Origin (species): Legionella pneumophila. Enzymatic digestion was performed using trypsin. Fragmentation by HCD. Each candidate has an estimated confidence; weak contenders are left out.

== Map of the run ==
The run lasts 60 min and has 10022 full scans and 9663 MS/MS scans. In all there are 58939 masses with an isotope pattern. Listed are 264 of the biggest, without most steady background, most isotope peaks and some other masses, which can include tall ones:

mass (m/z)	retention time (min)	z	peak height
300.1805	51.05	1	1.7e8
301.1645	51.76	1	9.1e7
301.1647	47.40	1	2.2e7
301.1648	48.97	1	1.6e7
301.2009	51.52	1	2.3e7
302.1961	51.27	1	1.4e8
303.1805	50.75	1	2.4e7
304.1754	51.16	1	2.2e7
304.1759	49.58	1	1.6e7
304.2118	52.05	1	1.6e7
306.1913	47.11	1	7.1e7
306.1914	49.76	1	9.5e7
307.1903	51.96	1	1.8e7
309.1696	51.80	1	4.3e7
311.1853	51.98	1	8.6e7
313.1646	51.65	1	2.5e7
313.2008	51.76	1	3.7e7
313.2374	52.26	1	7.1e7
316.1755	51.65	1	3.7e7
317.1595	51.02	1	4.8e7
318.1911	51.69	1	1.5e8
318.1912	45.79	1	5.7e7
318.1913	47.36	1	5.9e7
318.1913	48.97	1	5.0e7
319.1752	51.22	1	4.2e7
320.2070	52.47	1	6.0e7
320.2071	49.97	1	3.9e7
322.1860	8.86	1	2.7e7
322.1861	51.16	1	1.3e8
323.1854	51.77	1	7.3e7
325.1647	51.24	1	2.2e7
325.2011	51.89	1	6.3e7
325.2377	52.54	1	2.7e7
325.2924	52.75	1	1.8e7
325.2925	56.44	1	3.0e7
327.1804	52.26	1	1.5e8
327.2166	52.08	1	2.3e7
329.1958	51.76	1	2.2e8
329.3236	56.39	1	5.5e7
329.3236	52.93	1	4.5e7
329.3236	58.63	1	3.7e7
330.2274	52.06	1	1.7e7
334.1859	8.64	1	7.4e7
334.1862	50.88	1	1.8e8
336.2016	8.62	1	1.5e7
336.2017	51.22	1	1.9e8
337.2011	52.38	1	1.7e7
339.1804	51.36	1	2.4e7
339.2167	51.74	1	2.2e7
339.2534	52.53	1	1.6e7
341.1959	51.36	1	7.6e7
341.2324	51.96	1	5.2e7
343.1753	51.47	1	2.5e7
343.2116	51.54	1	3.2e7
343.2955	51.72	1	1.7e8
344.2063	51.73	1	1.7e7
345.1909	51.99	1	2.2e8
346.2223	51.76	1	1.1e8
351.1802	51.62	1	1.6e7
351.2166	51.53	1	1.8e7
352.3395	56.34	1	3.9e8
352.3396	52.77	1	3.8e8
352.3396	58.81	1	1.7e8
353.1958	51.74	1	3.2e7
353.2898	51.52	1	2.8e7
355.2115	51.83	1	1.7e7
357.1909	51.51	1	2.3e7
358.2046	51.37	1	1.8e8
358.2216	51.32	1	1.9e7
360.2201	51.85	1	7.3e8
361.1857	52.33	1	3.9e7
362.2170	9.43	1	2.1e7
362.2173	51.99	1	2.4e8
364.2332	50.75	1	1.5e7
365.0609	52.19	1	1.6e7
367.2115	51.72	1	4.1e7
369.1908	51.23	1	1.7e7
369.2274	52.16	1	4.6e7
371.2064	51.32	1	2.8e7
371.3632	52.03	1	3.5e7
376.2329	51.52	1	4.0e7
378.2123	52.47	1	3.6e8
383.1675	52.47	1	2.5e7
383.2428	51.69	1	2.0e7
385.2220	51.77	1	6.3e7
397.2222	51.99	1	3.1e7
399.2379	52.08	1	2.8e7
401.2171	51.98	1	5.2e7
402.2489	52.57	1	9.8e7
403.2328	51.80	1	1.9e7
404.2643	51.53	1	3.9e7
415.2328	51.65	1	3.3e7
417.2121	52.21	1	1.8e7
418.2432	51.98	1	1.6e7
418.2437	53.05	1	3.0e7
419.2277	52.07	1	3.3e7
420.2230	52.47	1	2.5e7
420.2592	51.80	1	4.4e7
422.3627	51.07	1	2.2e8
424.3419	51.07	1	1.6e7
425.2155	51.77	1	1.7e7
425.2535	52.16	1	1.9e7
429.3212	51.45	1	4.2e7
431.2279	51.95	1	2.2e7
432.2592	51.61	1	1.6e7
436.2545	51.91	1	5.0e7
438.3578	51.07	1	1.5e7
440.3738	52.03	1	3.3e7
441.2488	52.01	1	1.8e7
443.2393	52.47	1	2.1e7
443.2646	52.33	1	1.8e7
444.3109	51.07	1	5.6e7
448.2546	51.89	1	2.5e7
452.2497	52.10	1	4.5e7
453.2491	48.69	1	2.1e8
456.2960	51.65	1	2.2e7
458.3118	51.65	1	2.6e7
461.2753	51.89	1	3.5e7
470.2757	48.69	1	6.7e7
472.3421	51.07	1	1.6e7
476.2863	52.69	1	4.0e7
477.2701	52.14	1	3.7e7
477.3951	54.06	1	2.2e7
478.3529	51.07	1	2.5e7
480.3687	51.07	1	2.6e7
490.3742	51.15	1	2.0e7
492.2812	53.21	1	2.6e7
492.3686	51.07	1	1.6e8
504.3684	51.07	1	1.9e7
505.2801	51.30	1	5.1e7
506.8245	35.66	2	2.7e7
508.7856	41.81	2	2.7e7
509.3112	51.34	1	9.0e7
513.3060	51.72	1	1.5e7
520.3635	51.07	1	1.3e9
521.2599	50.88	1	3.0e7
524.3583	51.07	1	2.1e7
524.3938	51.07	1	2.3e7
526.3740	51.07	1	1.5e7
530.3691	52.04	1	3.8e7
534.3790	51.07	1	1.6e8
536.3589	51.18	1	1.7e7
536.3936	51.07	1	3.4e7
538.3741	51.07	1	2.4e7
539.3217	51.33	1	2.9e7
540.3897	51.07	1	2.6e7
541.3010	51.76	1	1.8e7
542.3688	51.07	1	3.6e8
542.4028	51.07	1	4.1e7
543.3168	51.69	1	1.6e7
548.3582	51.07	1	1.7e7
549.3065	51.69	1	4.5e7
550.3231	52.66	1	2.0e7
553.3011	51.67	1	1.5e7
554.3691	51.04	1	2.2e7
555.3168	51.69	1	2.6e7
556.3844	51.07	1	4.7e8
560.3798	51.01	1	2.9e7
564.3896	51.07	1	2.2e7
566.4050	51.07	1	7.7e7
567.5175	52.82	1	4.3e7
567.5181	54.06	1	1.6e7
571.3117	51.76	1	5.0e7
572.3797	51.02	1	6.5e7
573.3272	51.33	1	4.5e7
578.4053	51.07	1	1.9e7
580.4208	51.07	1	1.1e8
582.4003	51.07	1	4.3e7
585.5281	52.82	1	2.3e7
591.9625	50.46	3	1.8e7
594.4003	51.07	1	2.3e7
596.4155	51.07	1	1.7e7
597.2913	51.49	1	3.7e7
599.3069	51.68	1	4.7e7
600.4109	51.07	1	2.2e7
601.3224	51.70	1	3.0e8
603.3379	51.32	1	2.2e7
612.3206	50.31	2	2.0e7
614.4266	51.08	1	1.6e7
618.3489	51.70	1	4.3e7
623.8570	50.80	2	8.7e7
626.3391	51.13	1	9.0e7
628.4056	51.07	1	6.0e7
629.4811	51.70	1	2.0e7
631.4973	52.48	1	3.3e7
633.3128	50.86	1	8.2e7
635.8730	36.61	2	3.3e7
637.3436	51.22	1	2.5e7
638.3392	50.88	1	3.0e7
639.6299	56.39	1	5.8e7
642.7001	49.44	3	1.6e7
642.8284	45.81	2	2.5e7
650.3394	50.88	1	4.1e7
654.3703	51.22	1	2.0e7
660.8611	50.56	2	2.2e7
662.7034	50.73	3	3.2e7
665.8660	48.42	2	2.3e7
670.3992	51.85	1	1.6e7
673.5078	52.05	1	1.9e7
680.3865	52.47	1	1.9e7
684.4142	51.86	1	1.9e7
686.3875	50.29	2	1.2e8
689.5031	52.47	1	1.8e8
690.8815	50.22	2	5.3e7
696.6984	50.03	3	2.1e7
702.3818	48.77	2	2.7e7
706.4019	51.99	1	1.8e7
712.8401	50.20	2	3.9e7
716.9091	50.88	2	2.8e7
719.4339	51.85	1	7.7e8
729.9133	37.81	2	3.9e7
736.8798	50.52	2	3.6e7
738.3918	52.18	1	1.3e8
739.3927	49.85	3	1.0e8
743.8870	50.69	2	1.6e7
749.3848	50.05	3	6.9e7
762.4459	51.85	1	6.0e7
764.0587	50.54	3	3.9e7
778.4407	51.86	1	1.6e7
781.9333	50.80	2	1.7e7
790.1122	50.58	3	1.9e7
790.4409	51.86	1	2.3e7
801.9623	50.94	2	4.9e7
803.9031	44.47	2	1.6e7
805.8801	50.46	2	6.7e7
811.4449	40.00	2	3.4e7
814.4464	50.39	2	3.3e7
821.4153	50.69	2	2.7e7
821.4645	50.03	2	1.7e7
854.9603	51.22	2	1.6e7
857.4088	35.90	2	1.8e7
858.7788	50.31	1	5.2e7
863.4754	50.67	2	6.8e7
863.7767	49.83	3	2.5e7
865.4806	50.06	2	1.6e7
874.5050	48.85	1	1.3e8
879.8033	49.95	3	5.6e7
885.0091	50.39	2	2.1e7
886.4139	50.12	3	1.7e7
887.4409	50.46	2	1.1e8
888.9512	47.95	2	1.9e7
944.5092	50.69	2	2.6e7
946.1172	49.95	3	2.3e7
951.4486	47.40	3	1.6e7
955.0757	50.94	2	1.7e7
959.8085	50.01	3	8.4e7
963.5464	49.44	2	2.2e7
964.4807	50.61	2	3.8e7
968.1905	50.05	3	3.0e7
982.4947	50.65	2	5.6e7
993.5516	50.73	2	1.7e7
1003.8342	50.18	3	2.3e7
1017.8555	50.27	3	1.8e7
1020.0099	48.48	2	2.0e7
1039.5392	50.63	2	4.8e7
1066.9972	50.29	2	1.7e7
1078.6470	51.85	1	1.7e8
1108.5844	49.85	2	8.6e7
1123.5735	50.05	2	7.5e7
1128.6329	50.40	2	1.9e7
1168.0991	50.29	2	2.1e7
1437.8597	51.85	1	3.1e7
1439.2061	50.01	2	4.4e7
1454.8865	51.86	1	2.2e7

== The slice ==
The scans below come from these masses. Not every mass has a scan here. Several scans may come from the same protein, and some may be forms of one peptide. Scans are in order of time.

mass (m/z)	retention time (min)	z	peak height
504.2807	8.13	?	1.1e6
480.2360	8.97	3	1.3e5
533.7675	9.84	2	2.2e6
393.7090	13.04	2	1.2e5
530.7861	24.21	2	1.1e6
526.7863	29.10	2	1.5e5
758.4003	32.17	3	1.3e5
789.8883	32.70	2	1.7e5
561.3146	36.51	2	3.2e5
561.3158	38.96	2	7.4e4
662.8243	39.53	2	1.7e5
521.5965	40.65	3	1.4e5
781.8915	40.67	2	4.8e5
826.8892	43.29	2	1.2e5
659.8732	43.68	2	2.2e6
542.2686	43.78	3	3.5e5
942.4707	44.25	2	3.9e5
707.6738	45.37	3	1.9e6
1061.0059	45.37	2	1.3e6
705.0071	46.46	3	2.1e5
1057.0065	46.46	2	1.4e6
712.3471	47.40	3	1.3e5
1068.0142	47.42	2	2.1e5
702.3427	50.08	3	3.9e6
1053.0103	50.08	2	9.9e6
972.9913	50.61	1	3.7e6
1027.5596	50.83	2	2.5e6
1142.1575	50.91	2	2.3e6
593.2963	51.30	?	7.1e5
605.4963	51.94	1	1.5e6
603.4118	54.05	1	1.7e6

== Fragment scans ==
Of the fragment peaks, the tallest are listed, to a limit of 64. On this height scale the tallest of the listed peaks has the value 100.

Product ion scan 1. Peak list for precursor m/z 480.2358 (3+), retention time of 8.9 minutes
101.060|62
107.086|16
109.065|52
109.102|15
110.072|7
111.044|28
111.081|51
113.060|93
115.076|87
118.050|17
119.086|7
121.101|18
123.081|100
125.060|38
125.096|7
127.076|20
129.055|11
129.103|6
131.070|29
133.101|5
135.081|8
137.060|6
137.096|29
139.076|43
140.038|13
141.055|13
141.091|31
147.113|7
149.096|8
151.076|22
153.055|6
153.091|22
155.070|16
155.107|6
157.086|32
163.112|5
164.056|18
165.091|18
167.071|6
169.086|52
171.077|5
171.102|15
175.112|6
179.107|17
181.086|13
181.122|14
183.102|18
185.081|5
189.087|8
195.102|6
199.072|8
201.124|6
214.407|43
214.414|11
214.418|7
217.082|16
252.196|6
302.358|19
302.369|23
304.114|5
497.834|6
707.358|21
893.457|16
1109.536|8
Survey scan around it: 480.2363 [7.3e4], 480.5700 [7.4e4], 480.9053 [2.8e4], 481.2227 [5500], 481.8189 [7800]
Peak identities:
| m/z | ion |
|---|---|
| 707.36 | y(6) |
| 893.46 | y(8) |
| 1109.54 | y(10) |
| 147.11 | y(1) |
| 129.10 | y(1)-18 |
| 201.12 | b(2) |
Possible peptides:
* ISESESVSTKEDK: 0.90
Protein: Dihydrolipoyllysine-residue succinyltransferase component of 2-oxoglutarate dehydrogenase complex (sucB, Q5ZY40)

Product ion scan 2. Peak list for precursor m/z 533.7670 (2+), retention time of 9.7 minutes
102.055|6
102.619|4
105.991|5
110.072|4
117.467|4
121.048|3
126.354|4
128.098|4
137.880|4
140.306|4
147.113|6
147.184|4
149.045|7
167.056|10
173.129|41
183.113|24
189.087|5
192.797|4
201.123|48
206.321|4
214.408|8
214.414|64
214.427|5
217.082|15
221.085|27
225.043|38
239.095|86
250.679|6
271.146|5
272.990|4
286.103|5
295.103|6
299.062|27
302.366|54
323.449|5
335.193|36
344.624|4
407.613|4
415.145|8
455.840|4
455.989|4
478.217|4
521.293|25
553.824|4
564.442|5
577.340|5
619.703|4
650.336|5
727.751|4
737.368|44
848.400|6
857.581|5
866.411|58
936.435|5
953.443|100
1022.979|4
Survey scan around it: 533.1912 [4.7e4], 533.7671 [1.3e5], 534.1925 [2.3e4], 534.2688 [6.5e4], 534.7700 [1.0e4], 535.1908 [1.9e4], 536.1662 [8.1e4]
Relative to scan 1, the neutral mass is about 372.17 Da lighter. The peaks in common include that scan's b(2) and y(1). Moved by the same mass: scan 1's y(6) to 335.19 (y(3) here), y(8) to 521.29 (y(5) here), y(10) to 737.37 (y(7) here).
Peak identities:
| m/z | ion |
|---|---|
| 953.44 | y(9) |
| 866.41 | y(8) |
| 201.12 | b(2) |
| 737.37 | y(7) |
| 173.13 | a(2) |
| 335.19 | y(3) |
| 521.29 | y(5) |
| 183.11 | b(2)-18 |
| 217.08 | int. SE |
| 147.11 | y(1) |
| 848.40 | y(8)-18 |
| 102.06 | imm. E |
| 650.34 | y(6) |
| 189.09 | int. ST |
Possible peptides:
* ISESESVSTK: 0.99
Protein: Dihydrolipoyllysine-residue succinyltransferase component of 2-oxoglutarate dehydrogenase complex (sucB, Q5ZY40)

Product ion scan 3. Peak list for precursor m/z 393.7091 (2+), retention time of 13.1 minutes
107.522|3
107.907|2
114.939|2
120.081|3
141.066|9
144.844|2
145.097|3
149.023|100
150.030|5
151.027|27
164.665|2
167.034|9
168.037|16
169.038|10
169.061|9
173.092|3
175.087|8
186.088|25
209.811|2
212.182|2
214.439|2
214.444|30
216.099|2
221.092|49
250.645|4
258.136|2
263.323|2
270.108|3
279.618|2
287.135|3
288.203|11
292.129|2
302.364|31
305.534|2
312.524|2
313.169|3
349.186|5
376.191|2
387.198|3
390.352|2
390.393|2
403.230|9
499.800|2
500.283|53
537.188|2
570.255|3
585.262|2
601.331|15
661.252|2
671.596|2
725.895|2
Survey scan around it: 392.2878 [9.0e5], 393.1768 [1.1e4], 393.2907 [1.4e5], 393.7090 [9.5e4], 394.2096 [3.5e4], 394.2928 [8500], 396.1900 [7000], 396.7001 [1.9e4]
Peak identities:
| m/z | ion |
|---|---|
| 500.28 | y(4) |
| 186.09 | b(2) |
| 601.33 | y(5) |
| 288.20 | y(2) |
| 169.06 | b(2)-17 |
| 403.23 | y(3) |
| 250.65 | y(4)^2 |
| 287.14 | b(3) |
| 270.11 | b(3)-17 |
Possible peptides:
* NATPDIR: 0.95
Protein: AAA domain-containing protein (O6C86_11560, A0AAP3HF41)

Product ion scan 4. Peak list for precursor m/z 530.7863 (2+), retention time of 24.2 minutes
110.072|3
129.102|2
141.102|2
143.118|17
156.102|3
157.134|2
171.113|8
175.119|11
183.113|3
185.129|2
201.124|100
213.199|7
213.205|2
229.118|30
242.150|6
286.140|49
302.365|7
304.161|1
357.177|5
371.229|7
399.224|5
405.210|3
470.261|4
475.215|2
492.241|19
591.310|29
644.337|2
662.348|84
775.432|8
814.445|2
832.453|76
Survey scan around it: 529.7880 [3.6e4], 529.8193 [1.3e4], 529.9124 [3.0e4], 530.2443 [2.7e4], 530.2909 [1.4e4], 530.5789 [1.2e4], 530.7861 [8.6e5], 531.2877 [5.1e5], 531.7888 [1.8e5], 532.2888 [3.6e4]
Peak identities:
| m/z | ion |
|---|---|
| 201.12 | a(2) |
| 662.35 | y(6) |
| 832.45 | y(8) |
| 286.14 | b(3) |
| 229.12 | b(2) |
| 591.31 | y(5) |
| 492.24 | y(4) |
| 143.12 | int. IG-28 |
| 175.12 | y(1) |
| 775.43 | y(7) |
| 171.11 | int. IG |
| 371.23 | a(4) |
| 242.15 | int. GIA |
| 399.22 | b(4) |
| 470.26 | b(5) |
| 405.21 | y(3) |
| 475.22 | y(4)-17 |
| 157.13 | int. IA-28 |
| 185.13 | int. IA |
| 814.45 | y(8)-18 |
| 644.34 | y(6)-18 |
| 304.16 | y(2) |
Possible peptides:
* DIGIAVSTER: 0.99
Protein: Dihydrolipoyllysine-residue succinyltransferase component of 2-oxoglutarate dehydrogenase complex (sucB, Q5ZY40)

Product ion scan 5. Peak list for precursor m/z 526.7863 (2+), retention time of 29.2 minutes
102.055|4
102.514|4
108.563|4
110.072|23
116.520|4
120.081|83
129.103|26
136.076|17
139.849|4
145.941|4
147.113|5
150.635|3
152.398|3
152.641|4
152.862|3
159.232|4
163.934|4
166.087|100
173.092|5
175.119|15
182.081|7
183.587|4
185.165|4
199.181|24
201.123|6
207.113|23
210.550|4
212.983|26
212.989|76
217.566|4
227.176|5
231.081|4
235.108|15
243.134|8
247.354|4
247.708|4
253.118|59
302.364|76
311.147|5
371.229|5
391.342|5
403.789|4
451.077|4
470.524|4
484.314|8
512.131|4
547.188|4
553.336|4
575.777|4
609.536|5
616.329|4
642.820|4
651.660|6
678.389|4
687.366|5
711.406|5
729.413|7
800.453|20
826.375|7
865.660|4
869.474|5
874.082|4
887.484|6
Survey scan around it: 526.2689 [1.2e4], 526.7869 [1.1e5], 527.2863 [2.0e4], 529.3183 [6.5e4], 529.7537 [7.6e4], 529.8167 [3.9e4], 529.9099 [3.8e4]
Peak identities:
| m/z | ion |
|---|---|
| 166.09 | y(1) |
| 120.08 | imm. F |
| 253.12 | y(2) |
| 800.45 | b(8) |
| 235.11 | y(2)-18 |
| 484.31 | b(4) |
| 729.41 | b(7) |
| 887.48 | b(9) |
| 869.47 | b(9)-18 |
| 711.41 | b(7)-18 |
| 371.23 | b(3) |
| 553.34 | b(5)-18 |
| 102.06 | imm. E |
Possible peptides:
* KLEISTGASF: 0.99
Protein: Lipopolysaccharide assembly protein B (lapB, A0AAN5PF31)

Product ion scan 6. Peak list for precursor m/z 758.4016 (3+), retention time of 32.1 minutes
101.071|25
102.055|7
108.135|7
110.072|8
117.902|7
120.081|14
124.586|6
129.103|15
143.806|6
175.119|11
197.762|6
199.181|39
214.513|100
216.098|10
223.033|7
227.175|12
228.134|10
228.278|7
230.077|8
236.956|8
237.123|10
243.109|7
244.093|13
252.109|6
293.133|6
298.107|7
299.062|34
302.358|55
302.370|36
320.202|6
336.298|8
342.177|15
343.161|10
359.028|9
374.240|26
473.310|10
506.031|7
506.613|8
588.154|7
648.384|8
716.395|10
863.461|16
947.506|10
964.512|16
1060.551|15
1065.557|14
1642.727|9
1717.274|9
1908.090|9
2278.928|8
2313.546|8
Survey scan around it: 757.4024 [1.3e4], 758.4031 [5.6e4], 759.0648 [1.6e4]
Peak identities:
| m/z | ion |
|---|---|
| 199.18 | a(2) |
| 374.24 | y(3) |
| 101.07 | imm. Q |
| 863.46 | y(7) |
| 964.51 | y(8) |
| 129.10 | y(1)-18 |
| 1065.56 | y(9) |
| 120.08 | imm. F |
| 227.18 | b(2) |
| 473.31 | y(4) |
| 716.40 | y(6) |
| 343.16 | int. NEV |
| 947.51 | b(9) |
| 110.07 | imm. H |
| 102.06 | imm. E |
Possible peptides:
* LLQAQHNAAM(+15.99)LTTFNEVNLK at M+1: 0.90
Protein: Dihydrolipoyllysine-residue succinyltransferase component of 2-oxoglutarate dehydrogenase complex (sucB, Q5ZY40)

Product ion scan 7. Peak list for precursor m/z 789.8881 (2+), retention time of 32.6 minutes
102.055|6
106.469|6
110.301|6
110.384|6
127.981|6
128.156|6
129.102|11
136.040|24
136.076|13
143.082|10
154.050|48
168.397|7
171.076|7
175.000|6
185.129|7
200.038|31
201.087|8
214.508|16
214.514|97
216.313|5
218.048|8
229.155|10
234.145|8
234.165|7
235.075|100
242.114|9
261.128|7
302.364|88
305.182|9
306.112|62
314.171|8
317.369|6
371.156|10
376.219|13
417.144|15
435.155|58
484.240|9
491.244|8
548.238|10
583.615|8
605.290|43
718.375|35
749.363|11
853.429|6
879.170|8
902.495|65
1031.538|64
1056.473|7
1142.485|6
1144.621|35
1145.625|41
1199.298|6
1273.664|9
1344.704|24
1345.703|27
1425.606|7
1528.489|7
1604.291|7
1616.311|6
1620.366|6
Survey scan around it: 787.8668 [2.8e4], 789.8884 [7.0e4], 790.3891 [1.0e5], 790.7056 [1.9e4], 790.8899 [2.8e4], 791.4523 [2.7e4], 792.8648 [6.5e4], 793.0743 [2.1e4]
Peak identities:
| m/z | ion |
|---|---|
| 235.08 | b(2) |
| 902.50 | y(9) |
| 1031.54 | y(10) |
| 306.11 | b(3) |
| 435.16 | b(4) |
| 605.29 | y(6) |
| 1145.63 | y(11) iso1 |
| 718.38 | y(7) |
| 1144.62 | y(11) |
| 1345.70 | y(13) iso1 |
| 1344.70 | y(13) |
| 417.14 | b(4)-18 |
| 376.22 | y(4) |
| 129.10 | y(1)-18 |
| 143.08 | int. AA |
| 371.16 | b(4)-64 |
| 548.24 | b(5) |
| 242.11 | b(3)-64 |
| 1273.66 | y(12) |
| 305.18 | y(3) |
| 484.24 | b(5)-64 |
| 491.24 | y(5) |
| 201.09 | int. AE |
| 234.15 | y(2) |
| 314.17 | int. AEI |
| 185.13 | int. LA |
| 171.08 | b(2)-64 |
| 102.06 | imm. E |
Possible peptides:
* SM(+15.99)AEIELAINDAASK: 0.99
Protein: Dihydrolipoyllysine-residue succinyltransferase component of 2-oxoglutarate dehydrogenase complex (sucB, Q5ZY40)

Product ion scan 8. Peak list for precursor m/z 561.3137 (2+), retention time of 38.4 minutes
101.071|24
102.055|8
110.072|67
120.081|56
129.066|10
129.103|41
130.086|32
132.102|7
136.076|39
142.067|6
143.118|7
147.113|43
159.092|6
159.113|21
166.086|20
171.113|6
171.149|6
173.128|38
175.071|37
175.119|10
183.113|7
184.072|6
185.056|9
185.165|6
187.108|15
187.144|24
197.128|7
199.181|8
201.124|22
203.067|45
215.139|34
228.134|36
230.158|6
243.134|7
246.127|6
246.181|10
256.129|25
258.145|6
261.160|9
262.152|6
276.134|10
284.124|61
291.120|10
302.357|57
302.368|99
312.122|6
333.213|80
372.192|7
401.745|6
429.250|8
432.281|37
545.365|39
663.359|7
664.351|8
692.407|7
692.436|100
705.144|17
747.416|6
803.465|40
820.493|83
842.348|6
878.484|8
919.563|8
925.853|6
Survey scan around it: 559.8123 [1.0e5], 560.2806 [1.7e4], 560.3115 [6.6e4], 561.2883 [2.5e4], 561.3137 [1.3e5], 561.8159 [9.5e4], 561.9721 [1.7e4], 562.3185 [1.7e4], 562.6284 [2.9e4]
Peak identities:
| m/z | ion |
|---|---|
| 692.44 | y(6) |
| 820.49 | y(7) |
| 333.21 | y(3) |
| 284.12 | b(3)-18 |
| 120.08 | imm. F |
| 203.07 | b(2) |
| 147.11 | y(1) |
| 129.10 | y(1)-18 |
| 803.47 | y(7)-17 |
| 545.37 | y(5) |
| 175.07 | a(2) |
| 432.28 | y(4) |
| 228.13 | int. VQ |
| 130.09 | y(1)-17 |
| 101.07 | imm. Q |
| 159.11 | int. SV-28 |
| 187.11 | int. SV |
| 246.18 | y(2) |
| 276.13 | int. QF |
| 261.16 | int. FL |
| 185.06 | b(2)-18 |
| 919.56 | y(8) |
| 401.75 | y(7)-18^2 |
Possible peptides:
* DSVQFLVSVK: 0.99
Protein: Dihydrolipoyllysine-residue succinyltransferase component of 2-oxoglutarate dehydrogenase complex (sucB, Q5ZY40)

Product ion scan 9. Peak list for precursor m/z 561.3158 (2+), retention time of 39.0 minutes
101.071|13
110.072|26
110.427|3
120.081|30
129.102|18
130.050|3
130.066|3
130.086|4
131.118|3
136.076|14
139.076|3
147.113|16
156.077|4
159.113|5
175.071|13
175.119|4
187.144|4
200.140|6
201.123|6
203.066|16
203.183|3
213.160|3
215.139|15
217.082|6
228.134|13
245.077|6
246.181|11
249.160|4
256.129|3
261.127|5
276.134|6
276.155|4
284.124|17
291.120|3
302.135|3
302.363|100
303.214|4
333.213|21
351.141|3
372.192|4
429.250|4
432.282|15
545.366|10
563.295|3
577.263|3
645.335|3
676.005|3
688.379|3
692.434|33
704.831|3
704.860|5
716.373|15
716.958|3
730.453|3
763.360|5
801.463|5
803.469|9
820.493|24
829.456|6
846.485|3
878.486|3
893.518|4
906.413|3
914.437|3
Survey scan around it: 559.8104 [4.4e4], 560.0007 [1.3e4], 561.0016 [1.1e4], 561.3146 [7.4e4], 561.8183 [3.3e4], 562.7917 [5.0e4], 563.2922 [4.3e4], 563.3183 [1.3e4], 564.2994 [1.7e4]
The same precursor as scan 8. Shared peaks include that scan's b(2), y(1), y(2), y(3), y(4), y(5), y(6) and y(7).
Peak identities:
| m/z | ion |
|---|---|
| 692.43 | y(6) |
| 120.08 | imm. F |
| 820.49 | y(7) |
| 333.21 | y(3) |
| 129.10 | y(1)-18 |
| 284.12 | b(3)-18 |
| 203.07 | b(2) |
| 147.11 | y(1) |
| 432.28 | y(4) |
| 101.07 | imm. Q |
| 175.07 | a(2) |
| 246.18 | y(2) |
| 545.37 | y(5) |
| 803.47 | y(7)-17 |
| 130.09 | y(1)-17 |
| 302.14 | b(3) |
| 577.26 | b(5) |
Possible peptides:
* DSVQFLVSVK: 0.99
Protein: Dihydrolipoyllysine-residue succinyltransferase component of 2-oxoglutarate dehydrogenase complex (sucB, Q5ZY40)

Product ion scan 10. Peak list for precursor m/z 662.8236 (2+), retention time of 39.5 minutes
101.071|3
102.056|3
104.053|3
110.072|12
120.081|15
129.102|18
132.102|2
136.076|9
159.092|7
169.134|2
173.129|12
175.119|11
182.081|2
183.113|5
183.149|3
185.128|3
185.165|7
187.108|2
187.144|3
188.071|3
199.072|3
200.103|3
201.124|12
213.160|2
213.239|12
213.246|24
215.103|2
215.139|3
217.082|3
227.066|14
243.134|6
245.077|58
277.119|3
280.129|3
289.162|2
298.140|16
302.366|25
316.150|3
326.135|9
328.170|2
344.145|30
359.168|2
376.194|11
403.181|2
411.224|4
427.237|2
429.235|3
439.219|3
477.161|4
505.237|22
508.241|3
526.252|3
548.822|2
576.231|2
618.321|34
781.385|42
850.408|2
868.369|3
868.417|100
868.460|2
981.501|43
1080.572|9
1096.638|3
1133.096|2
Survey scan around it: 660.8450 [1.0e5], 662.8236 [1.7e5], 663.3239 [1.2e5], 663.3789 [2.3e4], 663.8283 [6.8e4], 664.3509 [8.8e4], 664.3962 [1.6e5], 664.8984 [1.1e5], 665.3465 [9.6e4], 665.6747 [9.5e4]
Peak identities:
| m/z | ion |
|---|---|
| 868.42 | y(7) |
| 245.08 | b(2) |
| 981.50 | y(8) |
| 781.39 | y(6) |
| 618.32 | y(5) |
| 344.15 | b(3) |
| 505.24 | y(4) |
| 227.07 | b(2)-18 |
| 201.12 | int. LS |
| 173.13 | int. LS-28 |
| 376.19 | y(3) |
| 175.12 | y(1) |
| 1080.57 | y(9) |
| 326.14 | b(3)-18 |
| 136.08 | imm. Y |
| 185.17 | int. VL-28 |
| 243.13 | int. IE |
| 183.11 | int. LS-18 |
| 316.15 | a(3) |
| 215.14 | int. IE-28 |
| 439.22 | b(4)-18 |
| 217.08 | a(2) |
| 526.25 | b(5)-18 |
| 102.06 | a(1) |
| 359.17 | y(3)-17 |
| 213.16 | int. VL |
| 850.41 | y(7)-18 |
| 289.16 | y(2) |
| 187.11 | int. DV-28 |
| 215.10 | int. DV |
Possible peptides:
* EDVLSYIESNR: 0.99
Protein: Dihydrolipoyllysine-residue succinyltransferase component of 2-oxoglutarate dehydrogenase complex (sucB, Q5ZY40)

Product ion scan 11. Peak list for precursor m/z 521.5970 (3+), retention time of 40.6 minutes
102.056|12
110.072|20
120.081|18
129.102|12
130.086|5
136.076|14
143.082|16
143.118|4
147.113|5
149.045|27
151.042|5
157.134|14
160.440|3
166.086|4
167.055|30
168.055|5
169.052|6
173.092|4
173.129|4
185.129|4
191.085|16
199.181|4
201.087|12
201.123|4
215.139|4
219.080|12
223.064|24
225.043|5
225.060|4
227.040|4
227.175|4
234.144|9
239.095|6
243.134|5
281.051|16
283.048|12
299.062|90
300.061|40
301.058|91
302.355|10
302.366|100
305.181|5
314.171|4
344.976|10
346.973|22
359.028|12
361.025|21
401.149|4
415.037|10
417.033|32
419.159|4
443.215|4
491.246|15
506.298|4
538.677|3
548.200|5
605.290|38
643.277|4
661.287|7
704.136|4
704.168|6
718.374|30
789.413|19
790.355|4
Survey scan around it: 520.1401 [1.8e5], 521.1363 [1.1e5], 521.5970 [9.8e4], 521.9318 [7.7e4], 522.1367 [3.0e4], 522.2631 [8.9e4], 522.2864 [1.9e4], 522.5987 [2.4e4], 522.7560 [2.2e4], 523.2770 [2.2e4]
Against scan 7, this peptide measures about 15.99 Da lighter. The peaks in common include that scan's y(2), y(3), y(5), y(6) and y(7). Shifted by that mass: scan 7's b(2) to 219.08, b(4) to 419.16.
Peak identities:
| m/z | ion |
|---|---|
| 605.29 | y(6) |
| 718.37 | y(7) |
| 789.41 | y(8) |
| 191.09 | a(2) |
| 491.25 | y(5) |
| 129.10 | y(1)-18 |
| 219.08 | b(2) |
| 102.06 | imm. E |
| 234.14 | y(2) |
| 661.29 | b(6) |
| 305.18 | y(3) |
| 130.09 | y(1)-17 |
| 147.11 | y(1) |
| 401.15 | b(4)-18 |
| 419.16 | b(4) |
| 643.28 | b(6)-18 |
Possible peptides:
* SMAEIELAINDAASK: 0.99
Protein: Dihydrolipoyllysine-residue succinyltransferase component of 2-oxoglutarate dehydrogenase complex (sucB, Q5ZY40)

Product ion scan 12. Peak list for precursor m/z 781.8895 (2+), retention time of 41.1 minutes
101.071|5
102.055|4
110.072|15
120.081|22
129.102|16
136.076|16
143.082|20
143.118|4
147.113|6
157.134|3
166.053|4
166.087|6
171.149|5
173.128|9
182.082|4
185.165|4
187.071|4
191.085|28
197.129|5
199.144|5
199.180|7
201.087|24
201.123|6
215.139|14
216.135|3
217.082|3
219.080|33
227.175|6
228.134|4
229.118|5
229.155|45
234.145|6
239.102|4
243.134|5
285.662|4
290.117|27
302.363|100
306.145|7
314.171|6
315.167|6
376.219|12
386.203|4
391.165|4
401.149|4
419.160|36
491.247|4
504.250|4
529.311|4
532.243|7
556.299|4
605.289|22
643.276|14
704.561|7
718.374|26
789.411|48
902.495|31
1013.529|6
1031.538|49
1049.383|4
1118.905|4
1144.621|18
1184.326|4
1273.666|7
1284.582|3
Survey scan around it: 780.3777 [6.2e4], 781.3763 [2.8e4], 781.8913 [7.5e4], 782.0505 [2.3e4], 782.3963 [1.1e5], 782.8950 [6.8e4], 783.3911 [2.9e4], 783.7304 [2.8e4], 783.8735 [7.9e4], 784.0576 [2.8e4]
Same neutral mass as scan 11, at another charge. Shared peaks include that scan's b(2), b(4), y(1), y(2), y(5), y(6), y(7) and y(8).
Peak identities:
| m/z | ion |
|---|---|
| 1031.54 | y(10) |
| 789.41 | y(8) |
| 419.16 | b(4) |
| 219.08 | b(2) |
| 902.50 | y(9) |
| 191.09 | a(2) |
| 290.12 | b(3) |
| 718.37 | y(7) |
| 201.09 | int. AE |
| 605.29 | y(6) |
| 143.08 | int. AA |
| 1144.62 | y(11) |
| 129.10 | y(1)-18 |
| 215.14 | int. EI-28 |
| 643.28 | b(6)-18 |
| 376.22 | y(4) |
| 1273.67 | y(12) |
| 532.24 | b(5) |
| 147.11 | y(1) |
| 1013.53 | y(10)-18 |
| 234.15 | y(2) |
| 314.17 | int. AEI |
| 243.13 | int. EI |
| 491.25 | y(5) |
| 187.07 | int. DA |
| 391.17 | a(4) |
| 504.25 | a(5) |
| 228.13 | int. IN |
| 401.15 | b(4)-18 |
| 386.20 | y(8)-18^2 |
| 102.06 | imm. E |
| 216.14 | y(2)-18 |
Possible peptides:
* SMAEIELAINDAASK: 0.99
Protein: Dihydrolipoyllysine-residue succinyltransferase component of 2-oxoglutarate dehydrogenase complex (sucB, Q5ZY40)

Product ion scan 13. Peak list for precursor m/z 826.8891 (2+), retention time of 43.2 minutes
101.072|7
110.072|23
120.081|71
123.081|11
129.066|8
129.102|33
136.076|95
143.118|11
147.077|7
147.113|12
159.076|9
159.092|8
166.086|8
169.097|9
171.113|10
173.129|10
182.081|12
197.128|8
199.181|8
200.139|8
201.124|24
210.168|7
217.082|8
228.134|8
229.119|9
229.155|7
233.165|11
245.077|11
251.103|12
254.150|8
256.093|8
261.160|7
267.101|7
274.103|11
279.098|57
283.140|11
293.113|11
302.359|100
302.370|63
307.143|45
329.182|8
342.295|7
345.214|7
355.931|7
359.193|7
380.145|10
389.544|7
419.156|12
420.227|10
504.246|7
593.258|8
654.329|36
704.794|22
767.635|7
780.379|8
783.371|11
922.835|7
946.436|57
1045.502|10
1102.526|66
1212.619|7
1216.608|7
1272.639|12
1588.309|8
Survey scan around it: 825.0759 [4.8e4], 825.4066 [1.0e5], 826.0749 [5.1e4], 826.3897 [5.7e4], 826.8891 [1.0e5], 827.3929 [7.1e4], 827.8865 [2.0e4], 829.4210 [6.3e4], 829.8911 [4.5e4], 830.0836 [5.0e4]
Peak identities:
| m/z | ion |
|---|---|
| 136.08 | imm. Y |
| 120.08 | imm. F |
| 1102.53 | y(9) |
| 279.10 | b(2) |
| 946.44 | y(7) |
| 307.14 | y(2) |
| 654.33 | y(5) |
| 129.10 | y(1)-18 |
| 419.16 | b(4)-18 |
| 147.11 | y(1) |
| 1272.64 | y(11) |
| 251.10 | a(2) |
| 143.12 | int. GL-28 |
| 233.17 | int. FI-28 |
| 293.11 | int. YE |
| 783.37 | y(6) |
| 274.10 | int. DTG |
| 380.15 | b(3) |
| 1045.50 | y(8) |
| 420.23 | y(3) |
| 171.11 | int. GL |
| 159.08 | int. TG |
| 256.09 | int. DTG-18 |
| 228.13 | int. GLG |
| 217.08 | int. DT |
| 329.18 | int. TGLG |
| 261.16 | int. FI |
Possible peptides:
* YDTGLGVYESFIC(+57.02)K at M+1: 0.99
Protein: SdbC (sdbC, Q6RCR5)

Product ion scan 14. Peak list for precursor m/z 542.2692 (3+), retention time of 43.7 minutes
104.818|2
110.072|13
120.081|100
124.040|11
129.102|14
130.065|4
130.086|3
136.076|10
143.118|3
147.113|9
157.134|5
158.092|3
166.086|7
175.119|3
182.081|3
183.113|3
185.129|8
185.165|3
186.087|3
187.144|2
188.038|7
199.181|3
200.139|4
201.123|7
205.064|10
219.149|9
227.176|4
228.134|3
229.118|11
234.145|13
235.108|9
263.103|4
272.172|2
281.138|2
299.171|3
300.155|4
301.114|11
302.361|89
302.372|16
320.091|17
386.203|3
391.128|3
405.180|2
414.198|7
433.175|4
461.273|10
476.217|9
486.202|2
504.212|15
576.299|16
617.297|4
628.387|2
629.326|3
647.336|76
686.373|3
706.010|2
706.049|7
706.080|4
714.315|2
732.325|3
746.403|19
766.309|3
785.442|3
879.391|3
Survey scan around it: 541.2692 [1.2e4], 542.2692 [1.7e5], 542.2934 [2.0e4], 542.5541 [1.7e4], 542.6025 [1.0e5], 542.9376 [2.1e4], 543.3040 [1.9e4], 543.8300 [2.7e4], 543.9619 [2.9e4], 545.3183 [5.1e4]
Peak identities:
| m/z | ion |
|---|---|
| 120.08 | imm. F |
| 647.34 | y(6) |
| 746.40 | y(7) |
| 320.09 | b(3) |
| 576.30 | y(5) |
| 504.21 | b(5) |
| 129.10 | y(1)-18 |
| 234.15 | y(2) |
| 229.12 | int. DI |
| 301.11 | int. ADN |
| 461.27 | y(4) |
| 205.06 | b(2) |
| 147.11 | y(1) |
| 235.11 | int. DF-28 |
| 476.22 | a(5) |
| 185.13 | int. IA |
| 201.12 | int. LS |
| 414.20 | int. ADNL |
| 157.13 | int. IA-28 |
| 617.30 | b(6) |
| 200.14 | int. NL-28 |
| 433.18 | b(4) |
| 263.10 | int. DF |
| 300.16 | int. DIA |
| 732.33 | b(7) |
| 629.33 | y(6)-18 |
| 879.39 | b(8) |
| 228.13 | int. NL |
| 183.11 | int. LS-18 |
| 130.09 | y(1)-17 |
| 405.18 | a(4) |
| 486.20 | b(5)-18 |
| 714.32 | b(7)-18 |
Possible peptides:
* GM(+15.99)DIAIDFVADNLSK: 0.99
Protein: Lipopolysaccharide assembly protein B (lapB, A0AAN5PF31)

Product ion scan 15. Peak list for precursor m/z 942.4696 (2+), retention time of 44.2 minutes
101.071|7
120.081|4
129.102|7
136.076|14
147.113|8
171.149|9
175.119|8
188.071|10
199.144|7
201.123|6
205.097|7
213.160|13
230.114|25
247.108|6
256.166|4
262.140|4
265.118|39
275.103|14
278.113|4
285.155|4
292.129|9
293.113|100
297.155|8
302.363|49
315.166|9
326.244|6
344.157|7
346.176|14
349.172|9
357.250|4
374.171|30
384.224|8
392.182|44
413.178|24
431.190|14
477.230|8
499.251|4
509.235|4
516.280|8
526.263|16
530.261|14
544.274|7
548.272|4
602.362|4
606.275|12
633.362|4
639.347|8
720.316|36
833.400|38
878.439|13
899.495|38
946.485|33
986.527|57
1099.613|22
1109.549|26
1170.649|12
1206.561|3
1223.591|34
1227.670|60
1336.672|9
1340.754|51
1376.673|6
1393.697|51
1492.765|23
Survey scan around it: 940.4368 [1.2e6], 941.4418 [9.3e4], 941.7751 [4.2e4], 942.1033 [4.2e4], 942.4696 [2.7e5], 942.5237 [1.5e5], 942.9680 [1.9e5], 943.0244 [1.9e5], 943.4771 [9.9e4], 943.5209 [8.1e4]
Peak identities:
| m/z | ion |
|---|---|
| 293.11 | b(2) |
| 1393.70 | y(12) |
| 392.18 | b(3) |
| 265.12 | a(2) |
| 833.40 | y(7) |
| 720.32 | y(6) |
| 1223.59 | y(10) |
| 946.49 | y(8) |
| 374.17 | b(3)-18 |
| 1109.55 | y(9) |
| 1492.77 | y(13) |
| 530.26 | b(5)-18 |
| 136.08 | imm. Y |
| 275.10 | b(2)-18 |
| 606.28 | y(5) |
| 171.15 | int. VV-28 |
| 349.17 | y(3) |
| 1336.67 | y(11) |
| 477.23 | y(4) |
| 147.11 | y(1) |
| 384.22 | int. VGLN |
| 101.07 | imm. Q |
| 199.14 | int. VV |
| 129.10 | y(1)-18 |
| 1376.67 | y(12)-17 |
| 285.16 | int. GLN |
| 278.11 | int. NY |
| 548.27 | b(5) |
| 256.17 | int. VVG |
| 262.14 | y(2) |
| 1206.56 | y(10)-17 |
Possible peptides:
* EYVVGLNYLLNEQSDK: 0.90
Protein: Lipopolysaccharide assembly protein B (lapB, A0AAN5PF31)

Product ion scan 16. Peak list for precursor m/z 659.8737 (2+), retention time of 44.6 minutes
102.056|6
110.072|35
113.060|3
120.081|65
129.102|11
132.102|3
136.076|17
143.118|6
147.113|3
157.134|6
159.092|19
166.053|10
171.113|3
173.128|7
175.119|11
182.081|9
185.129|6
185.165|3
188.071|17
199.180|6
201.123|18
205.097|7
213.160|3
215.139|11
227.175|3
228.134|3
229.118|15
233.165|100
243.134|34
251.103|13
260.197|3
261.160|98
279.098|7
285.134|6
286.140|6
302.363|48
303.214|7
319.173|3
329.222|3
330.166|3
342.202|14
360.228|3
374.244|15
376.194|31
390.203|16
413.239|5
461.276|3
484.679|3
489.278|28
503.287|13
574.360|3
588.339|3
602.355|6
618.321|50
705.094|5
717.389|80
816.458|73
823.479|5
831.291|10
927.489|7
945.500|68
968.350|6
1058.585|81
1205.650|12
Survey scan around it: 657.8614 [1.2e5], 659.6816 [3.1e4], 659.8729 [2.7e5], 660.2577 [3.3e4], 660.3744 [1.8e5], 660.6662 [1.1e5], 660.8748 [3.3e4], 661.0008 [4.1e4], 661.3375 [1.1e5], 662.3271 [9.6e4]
Peak identities:
| m/z | ion |
|---|---|
| 233.17 | a(2) |
| 261.16 | b(2) |
| 1058.59 | y(10) |
| 717.39 | y(7) |
| 816.46 | y(8) |
| 945.50 | y(9) |
| 120.08 | imm. F |
| 618.32 | y(6) |
| 243.13 | int. LE |
| 376.19 | y(4) |
| 489.28 | y(5) |
| 201.12 | int. EV-28 |
| 390.20 | int. FLE |
| 374.24 | b(3) |
| 229.12 | int. EV |
| 342.20 | int. LEV |
| 503.29 | b(4) |
| 1205.65 | y(11) |
| 215.14 | int. LE-28 |
| 175.12 | y(1) |
| 927.49 | y(9)-18 |
| 102.06 | imm. E |
| 602.36 | b(5) |
| 143.12 | int. LG-28 |
| 319.17 | y(3) |
| 171.11 | int. LG |
| 228.13 | int. LGG |
| 574.36 | a(5) |
Possible peptides:
* IFLEVVELGGSR: 0.99
Protein: Lipopolysaccharide assembly protein B (lapB, A0AAN5PF31)

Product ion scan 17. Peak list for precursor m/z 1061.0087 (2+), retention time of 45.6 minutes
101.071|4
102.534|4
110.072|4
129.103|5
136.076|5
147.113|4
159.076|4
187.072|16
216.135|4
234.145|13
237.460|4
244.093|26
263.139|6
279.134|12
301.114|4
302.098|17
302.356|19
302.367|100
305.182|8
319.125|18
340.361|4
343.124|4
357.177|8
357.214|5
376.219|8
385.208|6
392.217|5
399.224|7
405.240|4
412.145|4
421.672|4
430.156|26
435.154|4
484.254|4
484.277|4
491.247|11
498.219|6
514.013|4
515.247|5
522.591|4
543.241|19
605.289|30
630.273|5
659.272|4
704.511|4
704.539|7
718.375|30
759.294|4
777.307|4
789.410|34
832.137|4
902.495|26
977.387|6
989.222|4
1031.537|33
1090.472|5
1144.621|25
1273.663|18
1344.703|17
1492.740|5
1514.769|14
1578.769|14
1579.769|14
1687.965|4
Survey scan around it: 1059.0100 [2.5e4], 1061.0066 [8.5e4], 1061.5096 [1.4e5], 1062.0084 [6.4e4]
Relative to scan 7, this peptide measures about 542.24 Da heavier. The peaks in common include scan 7's y(5), y(6), y(7), y(9), y(10), y(11), y(12) and y(13). Shifted by that mass: that scan's b(2) to 777.31 (b(7) here), b(4) to 977.39 (b(9) here), b(5) to 1090.47 (b(10) here).
Peak identities:
| m/z | ion |
|---|---|
| 789.41 | y(8) |
| 1031.54 | y(10) |
| 718.38 | y(7) |
| 605.29 | y(6) |
| 244.09 | int. DQ |
| 902.50 | y(9) |
| 430.16 | b(4) |
| 1144.62 | y(11) |
| 543.24 | b(5) |
| 1273.66 | y(12) |
| 302.10 | b(3) |
| 1344.70 | y(13) |
| 187.07 | b(2) |
| 1579.77 | y(15) iso1 |
| 1514.77 | y(15)-64 |
| 1578.77 | y(15) |
| 234.15 | y(2) |
| 491.25 | y(5) |
| 305.18 | y(3) |
| 376.22 | y(4) |
| 357.18 | int. DQL |
| 977.39 | b(9) |
| 630.27 | b(6) |
| 1090.47 | b(10) |
| 515.25 | a(5) |
| 129.10 | y(1)-18 |
| 101.07 | imm. Q |
| 159.08 | a(2) |
| 301.11 | int. NDA |
| 777.31 | b(7) |
| 759.29 | b(7)-18 |
| 435.15 | int. SM(+15.99)AE |
| 216.14 | y(2)-18 |
| 147.11 | y(1) |
| 412.15 | b(4)-18 |
Possible peptides:
* DADQLSM(+15.99)AEIELAINDAASK: 0.99
Protein: Dihydrolipoyllysine-residue succinyltransferase component of 2-oxoglutarate dehydrogenase complex (sucB, Q5ZY40)

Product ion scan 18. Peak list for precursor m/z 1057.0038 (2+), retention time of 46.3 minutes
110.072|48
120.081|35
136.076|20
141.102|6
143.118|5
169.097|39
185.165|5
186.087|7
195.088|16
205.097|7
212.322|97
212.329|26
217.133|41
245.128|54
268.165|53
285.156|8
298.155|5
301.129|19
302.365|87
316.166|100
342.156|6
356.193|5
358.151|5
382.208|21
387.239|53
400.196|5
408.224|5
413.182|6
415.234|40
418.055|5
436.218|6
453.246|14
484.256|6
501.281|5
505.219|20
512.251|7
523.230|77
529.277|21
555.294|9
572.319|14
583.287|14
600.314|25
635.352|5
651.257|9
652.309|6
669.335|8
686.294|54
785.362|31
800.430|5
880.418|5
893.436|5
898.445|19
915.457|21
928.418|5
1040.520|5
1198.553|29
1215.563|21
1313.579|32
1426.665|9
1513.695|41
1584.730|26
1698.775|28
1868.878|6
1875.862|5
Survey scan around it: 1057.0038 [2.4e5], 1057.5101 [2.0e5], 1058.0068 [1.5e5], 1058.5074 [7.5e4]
Peak identities:
| m/z | ion |
|---|---|
| 316.17 | b(3) |
| 523.23 | y(4) |
| 686.29 | y(5) |
| 245.13 | b(2) |
| 268.17 | int. PAV |
| 387.24 | a(4) |
| 110.07 | imm. H |
| 1513.70 | y(13) |
| 217.13 | a(2) |
| 415.23 | b(4) |
| 169.10 | int. PA |
| 120.08 | imm. F |
| 1313.58 | y(11) |
| 785.36 | y(6) |
| 1198.55 | y(10) |
| 1698.78 | y(15) |
| 1584.73 | y(14) |
| 600.31 | b(6) |
| 382.21 | int. PAVN |
| 915.46 | b(9) |
| 529.28 | b(5) |
| 1215.56 | b(12) |
| 136.08 | imm. Y |
| 505.22 | y(4)-18 |
| 898.45 | y(7) |
| 301.13 | int. YH |
| 195.09 | int. HG |
| 572.32 | a(6) |
| 583.29 | b(6)-17 |
| 453.25 | int. PAVNA |
| 1426.67 | y(12) |
| 285.16 | int. AVN |
| 669.34 | b(7)-18 |
| 205.10 | int. GF |
| 512.25 | b(5)-17 |
| 186.09 | int. NA |
| 342.16 | int. HGF |
| 141.10 | int. PA-28 |
| 1868.88 | y(17) |
| 800.43 | b(8) |
| 501.28 | a(5) |
| 358.15 | int. YHG |
| 400.20 | int. VYH |
| 356.19 | int. AVNA |
| 298.16 | b(3)-18 |
Possible peptides:
* FPAVNASIDGQDIVYHGFY: 0.99
Protein: Dihydrolipoyllysine-residue succinyltransferase component of 2-oxoglutarate dehydrogenase complex (sucB, Q5ZY40)

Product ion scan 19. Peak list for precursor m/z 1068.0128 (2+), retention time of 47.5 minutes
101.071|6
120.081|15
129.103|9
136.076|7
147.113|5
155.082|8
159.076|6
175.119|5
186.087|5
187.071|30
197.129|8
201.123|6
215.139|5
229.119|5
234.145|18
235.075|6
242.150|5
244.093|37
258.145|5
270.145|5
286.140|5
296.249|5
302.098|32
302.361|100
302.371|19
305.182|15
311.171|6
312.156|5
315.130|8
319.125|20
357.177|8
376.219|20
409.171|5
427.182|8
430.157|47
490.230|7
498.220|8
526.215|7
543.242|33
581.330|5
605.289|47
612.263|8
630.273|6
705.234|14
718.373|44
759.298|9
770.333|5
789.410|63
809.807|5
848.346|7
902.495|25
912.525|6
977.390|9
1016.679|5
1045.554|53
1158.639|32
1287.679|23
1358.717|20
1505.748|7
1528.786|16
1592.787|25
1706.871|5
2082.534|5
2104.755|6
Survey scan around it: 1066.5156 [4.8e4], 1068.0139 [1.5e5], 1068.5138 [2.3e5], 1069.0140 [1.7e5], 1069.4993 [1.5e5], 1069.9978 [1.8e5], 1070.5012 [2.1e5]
Relative to scan 17, the neutral mass is about 14.01 Da heavier. Shared peaks include scan 17's y(1), y(2), y(3), y(4), y(6), y(7), y(8) and y(9). Shifted by that mass: that scan's y(10) to 1045.55, y(11) to 1158.64, y(12) to 1287.68, y(13) to 1358.72, y(15) to 1592.79.
Peak identities:
| m/z | ion |
|---|---|
| 789.41 | y(8) |
| 1045.55 | y(10) |
| 430.16 | b(4) |
| 605.29 | y(6) |
| 718.37 | y(7) |
| 244.09 | int. DQ |
| 543.24 | b(5) |
| 1158.64 | y(11) |
| 302.10 | b(3) |
| 187.07 | b(2) |
| 1592.79 | y(15) |
| 902.50 | y(9) |
| 1287.68 | y(12) |
| 376.22 | y(4) |
| 1358.72 | y(13) |
| 234.15 | y(2) |
| 1528.79 | y(15)-64 |
| 305.18 | y(3) |
| 129.10 | y(1)-18 |
| 759.30 | b(7)-18 |
| 977.39 | b(9) |
| 315.13 | int. ADQ |
| 357.18 | int. DQL |
| 612.26 | b(6)-18 |
| 848.35 | b(8) |
| 1505.75 | y(14) |
| 526.22 | b(5)-17 |
| 101.07 | imm. Q |
| 630.27 | b(6) |
| 201.12 | int. LS |
| 159.08 | a(2) |
| 235.08 | int. SM(+15.99) |
| 147.11 | y(1) |
| 242.15 | int. QL |
Possible peptides:
* DADQLSM(+15.99)AEIE(+14.02)LAINDAASK: 0.90
Protein: Dihydrolipoyllysine-residue succinyltransferase component of 2-oxoglutarate dehydrogenase complex (sucB, Q5ZY40)

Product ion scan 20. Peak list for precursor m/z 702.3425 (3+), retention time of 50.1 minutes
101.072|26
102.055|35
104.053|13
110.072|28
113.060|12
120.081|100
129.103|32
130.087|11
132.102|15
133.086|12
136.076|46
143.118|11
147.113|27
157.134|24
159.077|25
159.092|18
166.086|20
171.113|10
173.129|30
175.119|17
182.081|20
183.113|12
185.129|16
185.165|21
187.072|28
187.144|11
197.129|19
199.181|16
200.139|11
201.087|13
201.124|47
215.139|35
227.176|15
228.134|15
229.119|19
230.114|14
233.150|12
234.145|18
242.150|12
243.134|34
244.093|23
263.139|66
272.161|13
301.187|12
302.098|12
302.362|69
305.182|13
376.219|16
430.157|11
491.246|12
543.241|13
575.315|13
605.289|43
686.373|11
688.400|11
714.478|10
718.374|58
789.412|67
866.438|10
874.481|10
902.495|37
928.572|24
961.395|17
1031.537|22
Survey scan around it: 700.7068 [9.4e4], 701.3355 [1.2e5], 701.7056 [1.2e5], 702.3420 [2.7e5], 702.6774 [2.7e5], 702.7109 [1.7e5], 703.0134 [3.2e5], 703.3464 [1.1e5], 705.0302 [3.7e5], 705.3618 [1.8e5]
Against scan 17, this peptide measures about 16.00 Da lighter. Shared peaks include scan 17's y(3), y(4), y(5), y(6), y(7), y(8), y(9) and y(10). Moved by the same mass: that scan's b(9) to 961.40.
Peak identities:
| m/z | ion |
|---|---|
| 789.41 | y(8) |
| 718.37 | y(7) |
| 605.29 | y(6) |
| 902.50 | y(9) |
| 102.06 | imm. E |
| 129.10 | y(1)-18 |
| 187.07 | b(2) |
| 147.11 | y(1) |
| 101.07 | imm. Q |
| 159.08 | a(2) |
| 1031.54 | y(10) |
| 234.15 | y(2) |
| 961.40 | b(9) |
| 376.22 | y(4) |
| 230.11 | int. AAS |
| 104.05 | imm. M |
| 543.24 | b(5) |
| 305.18 | y(3) |
| 302.10 | b(3) |
| 491.25 | y(5) |
| 430.16 | b(4) |
| 130.09 | y(1)-17 |
Possible peptides:
* DADQLSMAEIELAINDAASK: 0.99
Protein: Dihydrolipoyllysine-residue succinyltransferase component of 2-oxoglutarate dehydrogenase complex (sucB, Q5ZY40)

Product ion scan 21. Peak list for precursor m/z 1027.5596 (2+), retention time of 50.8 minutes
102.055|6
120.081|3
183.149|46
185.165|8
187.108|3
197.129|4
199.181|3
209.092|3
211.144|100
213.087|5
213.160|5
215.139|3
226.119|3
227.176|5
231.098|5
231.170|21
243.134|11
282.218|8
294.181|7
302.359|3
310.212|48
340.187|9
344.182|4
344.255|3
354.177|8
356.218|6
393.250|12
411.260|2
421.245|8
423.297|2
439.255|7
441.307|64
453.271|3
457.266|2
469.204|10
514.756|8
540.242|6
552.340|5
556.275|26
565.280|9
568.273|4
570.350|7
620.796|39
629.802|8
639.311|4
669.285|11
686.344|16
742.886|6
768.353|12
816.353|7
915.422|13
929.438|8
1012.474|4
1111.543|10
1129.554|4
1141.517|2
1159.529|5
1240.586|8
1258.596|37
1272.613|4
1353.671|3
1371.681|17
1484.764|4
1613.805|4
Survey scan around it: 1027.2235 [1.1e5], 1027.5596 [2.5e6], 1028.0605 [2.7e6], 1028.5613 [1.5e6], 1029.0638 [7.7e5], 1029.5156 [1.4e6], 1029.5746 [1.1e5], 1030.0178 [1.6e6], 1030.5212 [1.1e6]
Peak identities:
| m/z | ion |
|---|---|
| 441.31 | y(4) |
| 310.21 | int. PLV |
| 1258.60 | b(11) |
| 231.17 | y(2) |
| 1371.68 | b(12) |
| 915.42 | b(8) |
| 768.35 | b(7) |
| 669.29 | int. PQQDAE |
| 1111.54 | b(10)-18 |
| 469.20 | int. PQQD |
| 340.19 | int. IEP |
| 1240.59 | b(11)-18 |
| 354.18 | int. PQQ |
| 439.26 | int. EPLV |
| 570.35 | y(5) |
| 102.06 | imm. E |
| 356.22 | int. EII |
| 540.24 | int. PQQDA |
| 213.16 | y(2)-18 |
| 552.34 | y(5)-18 |
| 1613.81 | b(14) |
| 1484.76 | b(13) |
| 568.27 | b(5) |
| 639.31 | b(6) |
| 197.13 | b(2) |
| 1129.55 | b(10) |
| 344.18 | int. LTE |
| 1353.67 | b(12)-18 |
| 120.08 | imm. F |
| 344.26 | y(3) |
| 453.27 | int. IIEP |
| 457.27 | int. LTEI |
| 423.30 | y(4)-18 |
Possible peptides:
* VPQQDAEFLTEIIEPLVL: 0.50
* VPQQDAEFLTEIIEPLVI: 0.50
Leucine and isoleucine cannot be told apart here.
Protein: Lipopolysaccharide assembly protein B (lapB, A0AAN5PF31)

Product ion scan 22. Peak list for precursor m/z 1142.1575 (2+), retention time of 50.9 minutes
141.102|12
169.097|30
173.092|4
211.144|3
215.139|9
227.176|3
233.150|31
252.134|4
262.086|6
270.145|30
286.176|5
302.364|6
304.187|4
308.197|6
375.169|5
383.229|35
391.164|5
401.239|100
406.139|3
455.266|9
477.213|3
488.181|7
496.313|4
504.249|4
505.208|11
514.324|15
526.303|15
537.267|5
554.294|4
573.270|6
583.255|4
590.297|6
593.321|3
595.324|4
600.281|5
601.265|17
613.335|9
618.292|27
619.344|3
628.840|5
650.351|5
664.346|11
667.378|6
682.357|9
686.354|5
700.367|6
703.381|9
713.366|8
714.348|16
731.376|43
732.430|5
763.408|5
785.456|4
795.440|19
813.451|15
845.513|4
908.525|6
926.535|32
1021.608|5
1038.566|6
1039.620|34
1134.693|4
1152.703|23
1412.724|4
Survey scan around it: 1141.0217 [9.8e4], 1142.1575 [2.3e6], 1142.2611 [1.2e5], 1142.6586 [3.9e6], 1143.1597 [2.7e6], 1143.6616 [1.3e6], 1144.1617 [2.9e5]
Peak identities:
| m/z | ion |
|---|---|
| 401.24 | y(4) |
| 731.38 | b(7) |
| 383.23 | y(4)-18 |
| 233.15 | y(2) |
| 169.10 | int. PA |
| 270.15 | int. PAT |
| 618.29 | b(6) |
| 601.27 | b(6)-17 |
| 714.35 | b(7)-17 |
| 514.32 | y(5) |
| 526.30 | int. PPIFA |
| 141.10 | int. PA-28 |
| 215.14 | y(2)-18 |
| 455.27 | int. PPIF |
| 703.38 | a(7) |
| 613.34 | int. PPIFAS |
| 713.37 | b(7)-18 |
| 308.20 | int. IPP |
| 590.30 | a(6) |
| 1038.57 | b(10) |
| 667.38 | b(7)-64 |
| 262.09 | int. NM(+15.99) |
| 600.28 | b(6)-18 |
| 375.17 | b(3) |
| 391.16 | int. M(+15.99)SGV |
| 286.18 | y(3)-18 |
| 1412.72 | b(14)-18 |
| 554.29 | b(6)-64 |
| 304.19 | y(3) |
| 496.31 | y(5)-18 |
| 173.09 | int. AT |
| 252.13 | int. PAT-18 |
| 227.18 | int. II |
| 406.14 | int. NM(+15.99)SG |
| 211.14 | int. IP |
Possible peptides:
* INM(+15.99)SGVIPPIFASSIILLPATL: 0.90
Protein: Protein translocase subunit SecY (secY, A0A2S6FBB3)

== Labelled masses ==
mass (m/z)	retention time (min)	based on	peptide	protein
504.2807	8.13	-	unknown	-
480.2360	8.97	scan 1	ISESESVSTKEDK	sucB
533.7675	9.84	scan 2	ISESESVSTK	sucB
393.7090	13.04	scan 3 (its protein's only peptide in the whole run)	NATPDIR	AAA domain-containing protein (A0AAP3HF41) (rests on one peptide)
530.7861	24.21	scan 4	DIGIAVSTER	sucB
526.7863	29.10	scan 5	KLEISTGASF	lapB
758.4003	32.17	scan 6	LLQAQHNAAM(+15.99)LTTFNEVNLK at M+1	sucB
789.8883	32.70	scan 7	SM(+15.99)AEIELAINDAASK	sucB
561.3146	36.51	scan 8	DSVQFLVSVK	sucB
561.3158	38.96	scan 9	DSVQFLVSVK	sucB
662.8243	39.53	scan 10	EDVLSYIESNR	sucB
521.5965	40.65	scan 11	SMAEIELAINDAASK	sucB
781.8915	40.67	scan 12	SMAEIELAINDAASK	sucB
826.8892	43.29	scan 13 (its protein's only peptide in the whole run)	YDTGLGVYESFIC(+57.02)K at M+1	sdbC (rests on one peptide)
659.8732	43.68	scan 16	IFLEVVELGGSR	lapB
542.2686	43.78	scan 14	GM(+15.99)DIAIDFVADNLSK	lapB
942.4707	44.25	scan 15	EYVVGLNYLLNEQSDK	lapB
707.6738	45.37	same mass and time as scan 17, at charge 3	DADQLSM(+15.99)AEIELAINDAASK	sucB
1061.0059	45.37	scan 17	DADQLSM(+15.99)AEIELAINDAASK	sucB
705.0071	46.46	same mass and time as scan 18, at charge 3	FPAVNASIDGQDIVYHGFY	sucB
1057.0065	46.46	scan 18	FPAVNASIDGQDIVYHGFY	sucB
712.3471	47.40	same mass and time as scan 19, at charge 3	DADQLSM(+15.99)AEIE(+14.02)LAINDAASK	sucB
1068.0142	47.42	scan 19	DADQLSM(+15.99)AEIE(+14.02)LAINDAASK	sucB
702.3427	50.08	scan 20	DADQLSMAEIELAINDAASK	sucB
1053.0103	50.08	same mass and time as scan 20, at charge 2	DADQLSMAEIELAINDAASK	sucB
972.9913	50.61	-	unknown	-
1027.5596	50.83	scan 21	VPQQDAEFLTEIIEPLVL (I or L uncertain)	lapB
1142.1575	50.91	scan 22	INM(+15.99)SGVIPPIFASSIILLPATL	secY
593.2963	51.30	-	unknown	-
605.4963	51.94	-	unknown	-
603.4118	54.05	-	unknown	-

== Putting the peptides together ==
- Scans 1, 2, 4, 6, 7, 8, 9, 10, 11, 12, 17, 18, 19 and 20: 9 peptides of Dihydrolipoyllysine-residue succinyltransferase component of 2-oxoglutarate dehydrogenase complex (sucB, Q5ZY40). These scans cover residues 101-113, 145-155, 196-215, 253-281, 290-309 and 387-396 of its 409 residues.
- Scans 5, 14, 15, 16 and 21: 5 peptides of Lipopolysaccharide assembly protein B (lapB, A0AAN5PF31). These scans cover residues 38-53, 129-140, 167-176, 241-258 and 298-312 of its 389 residues.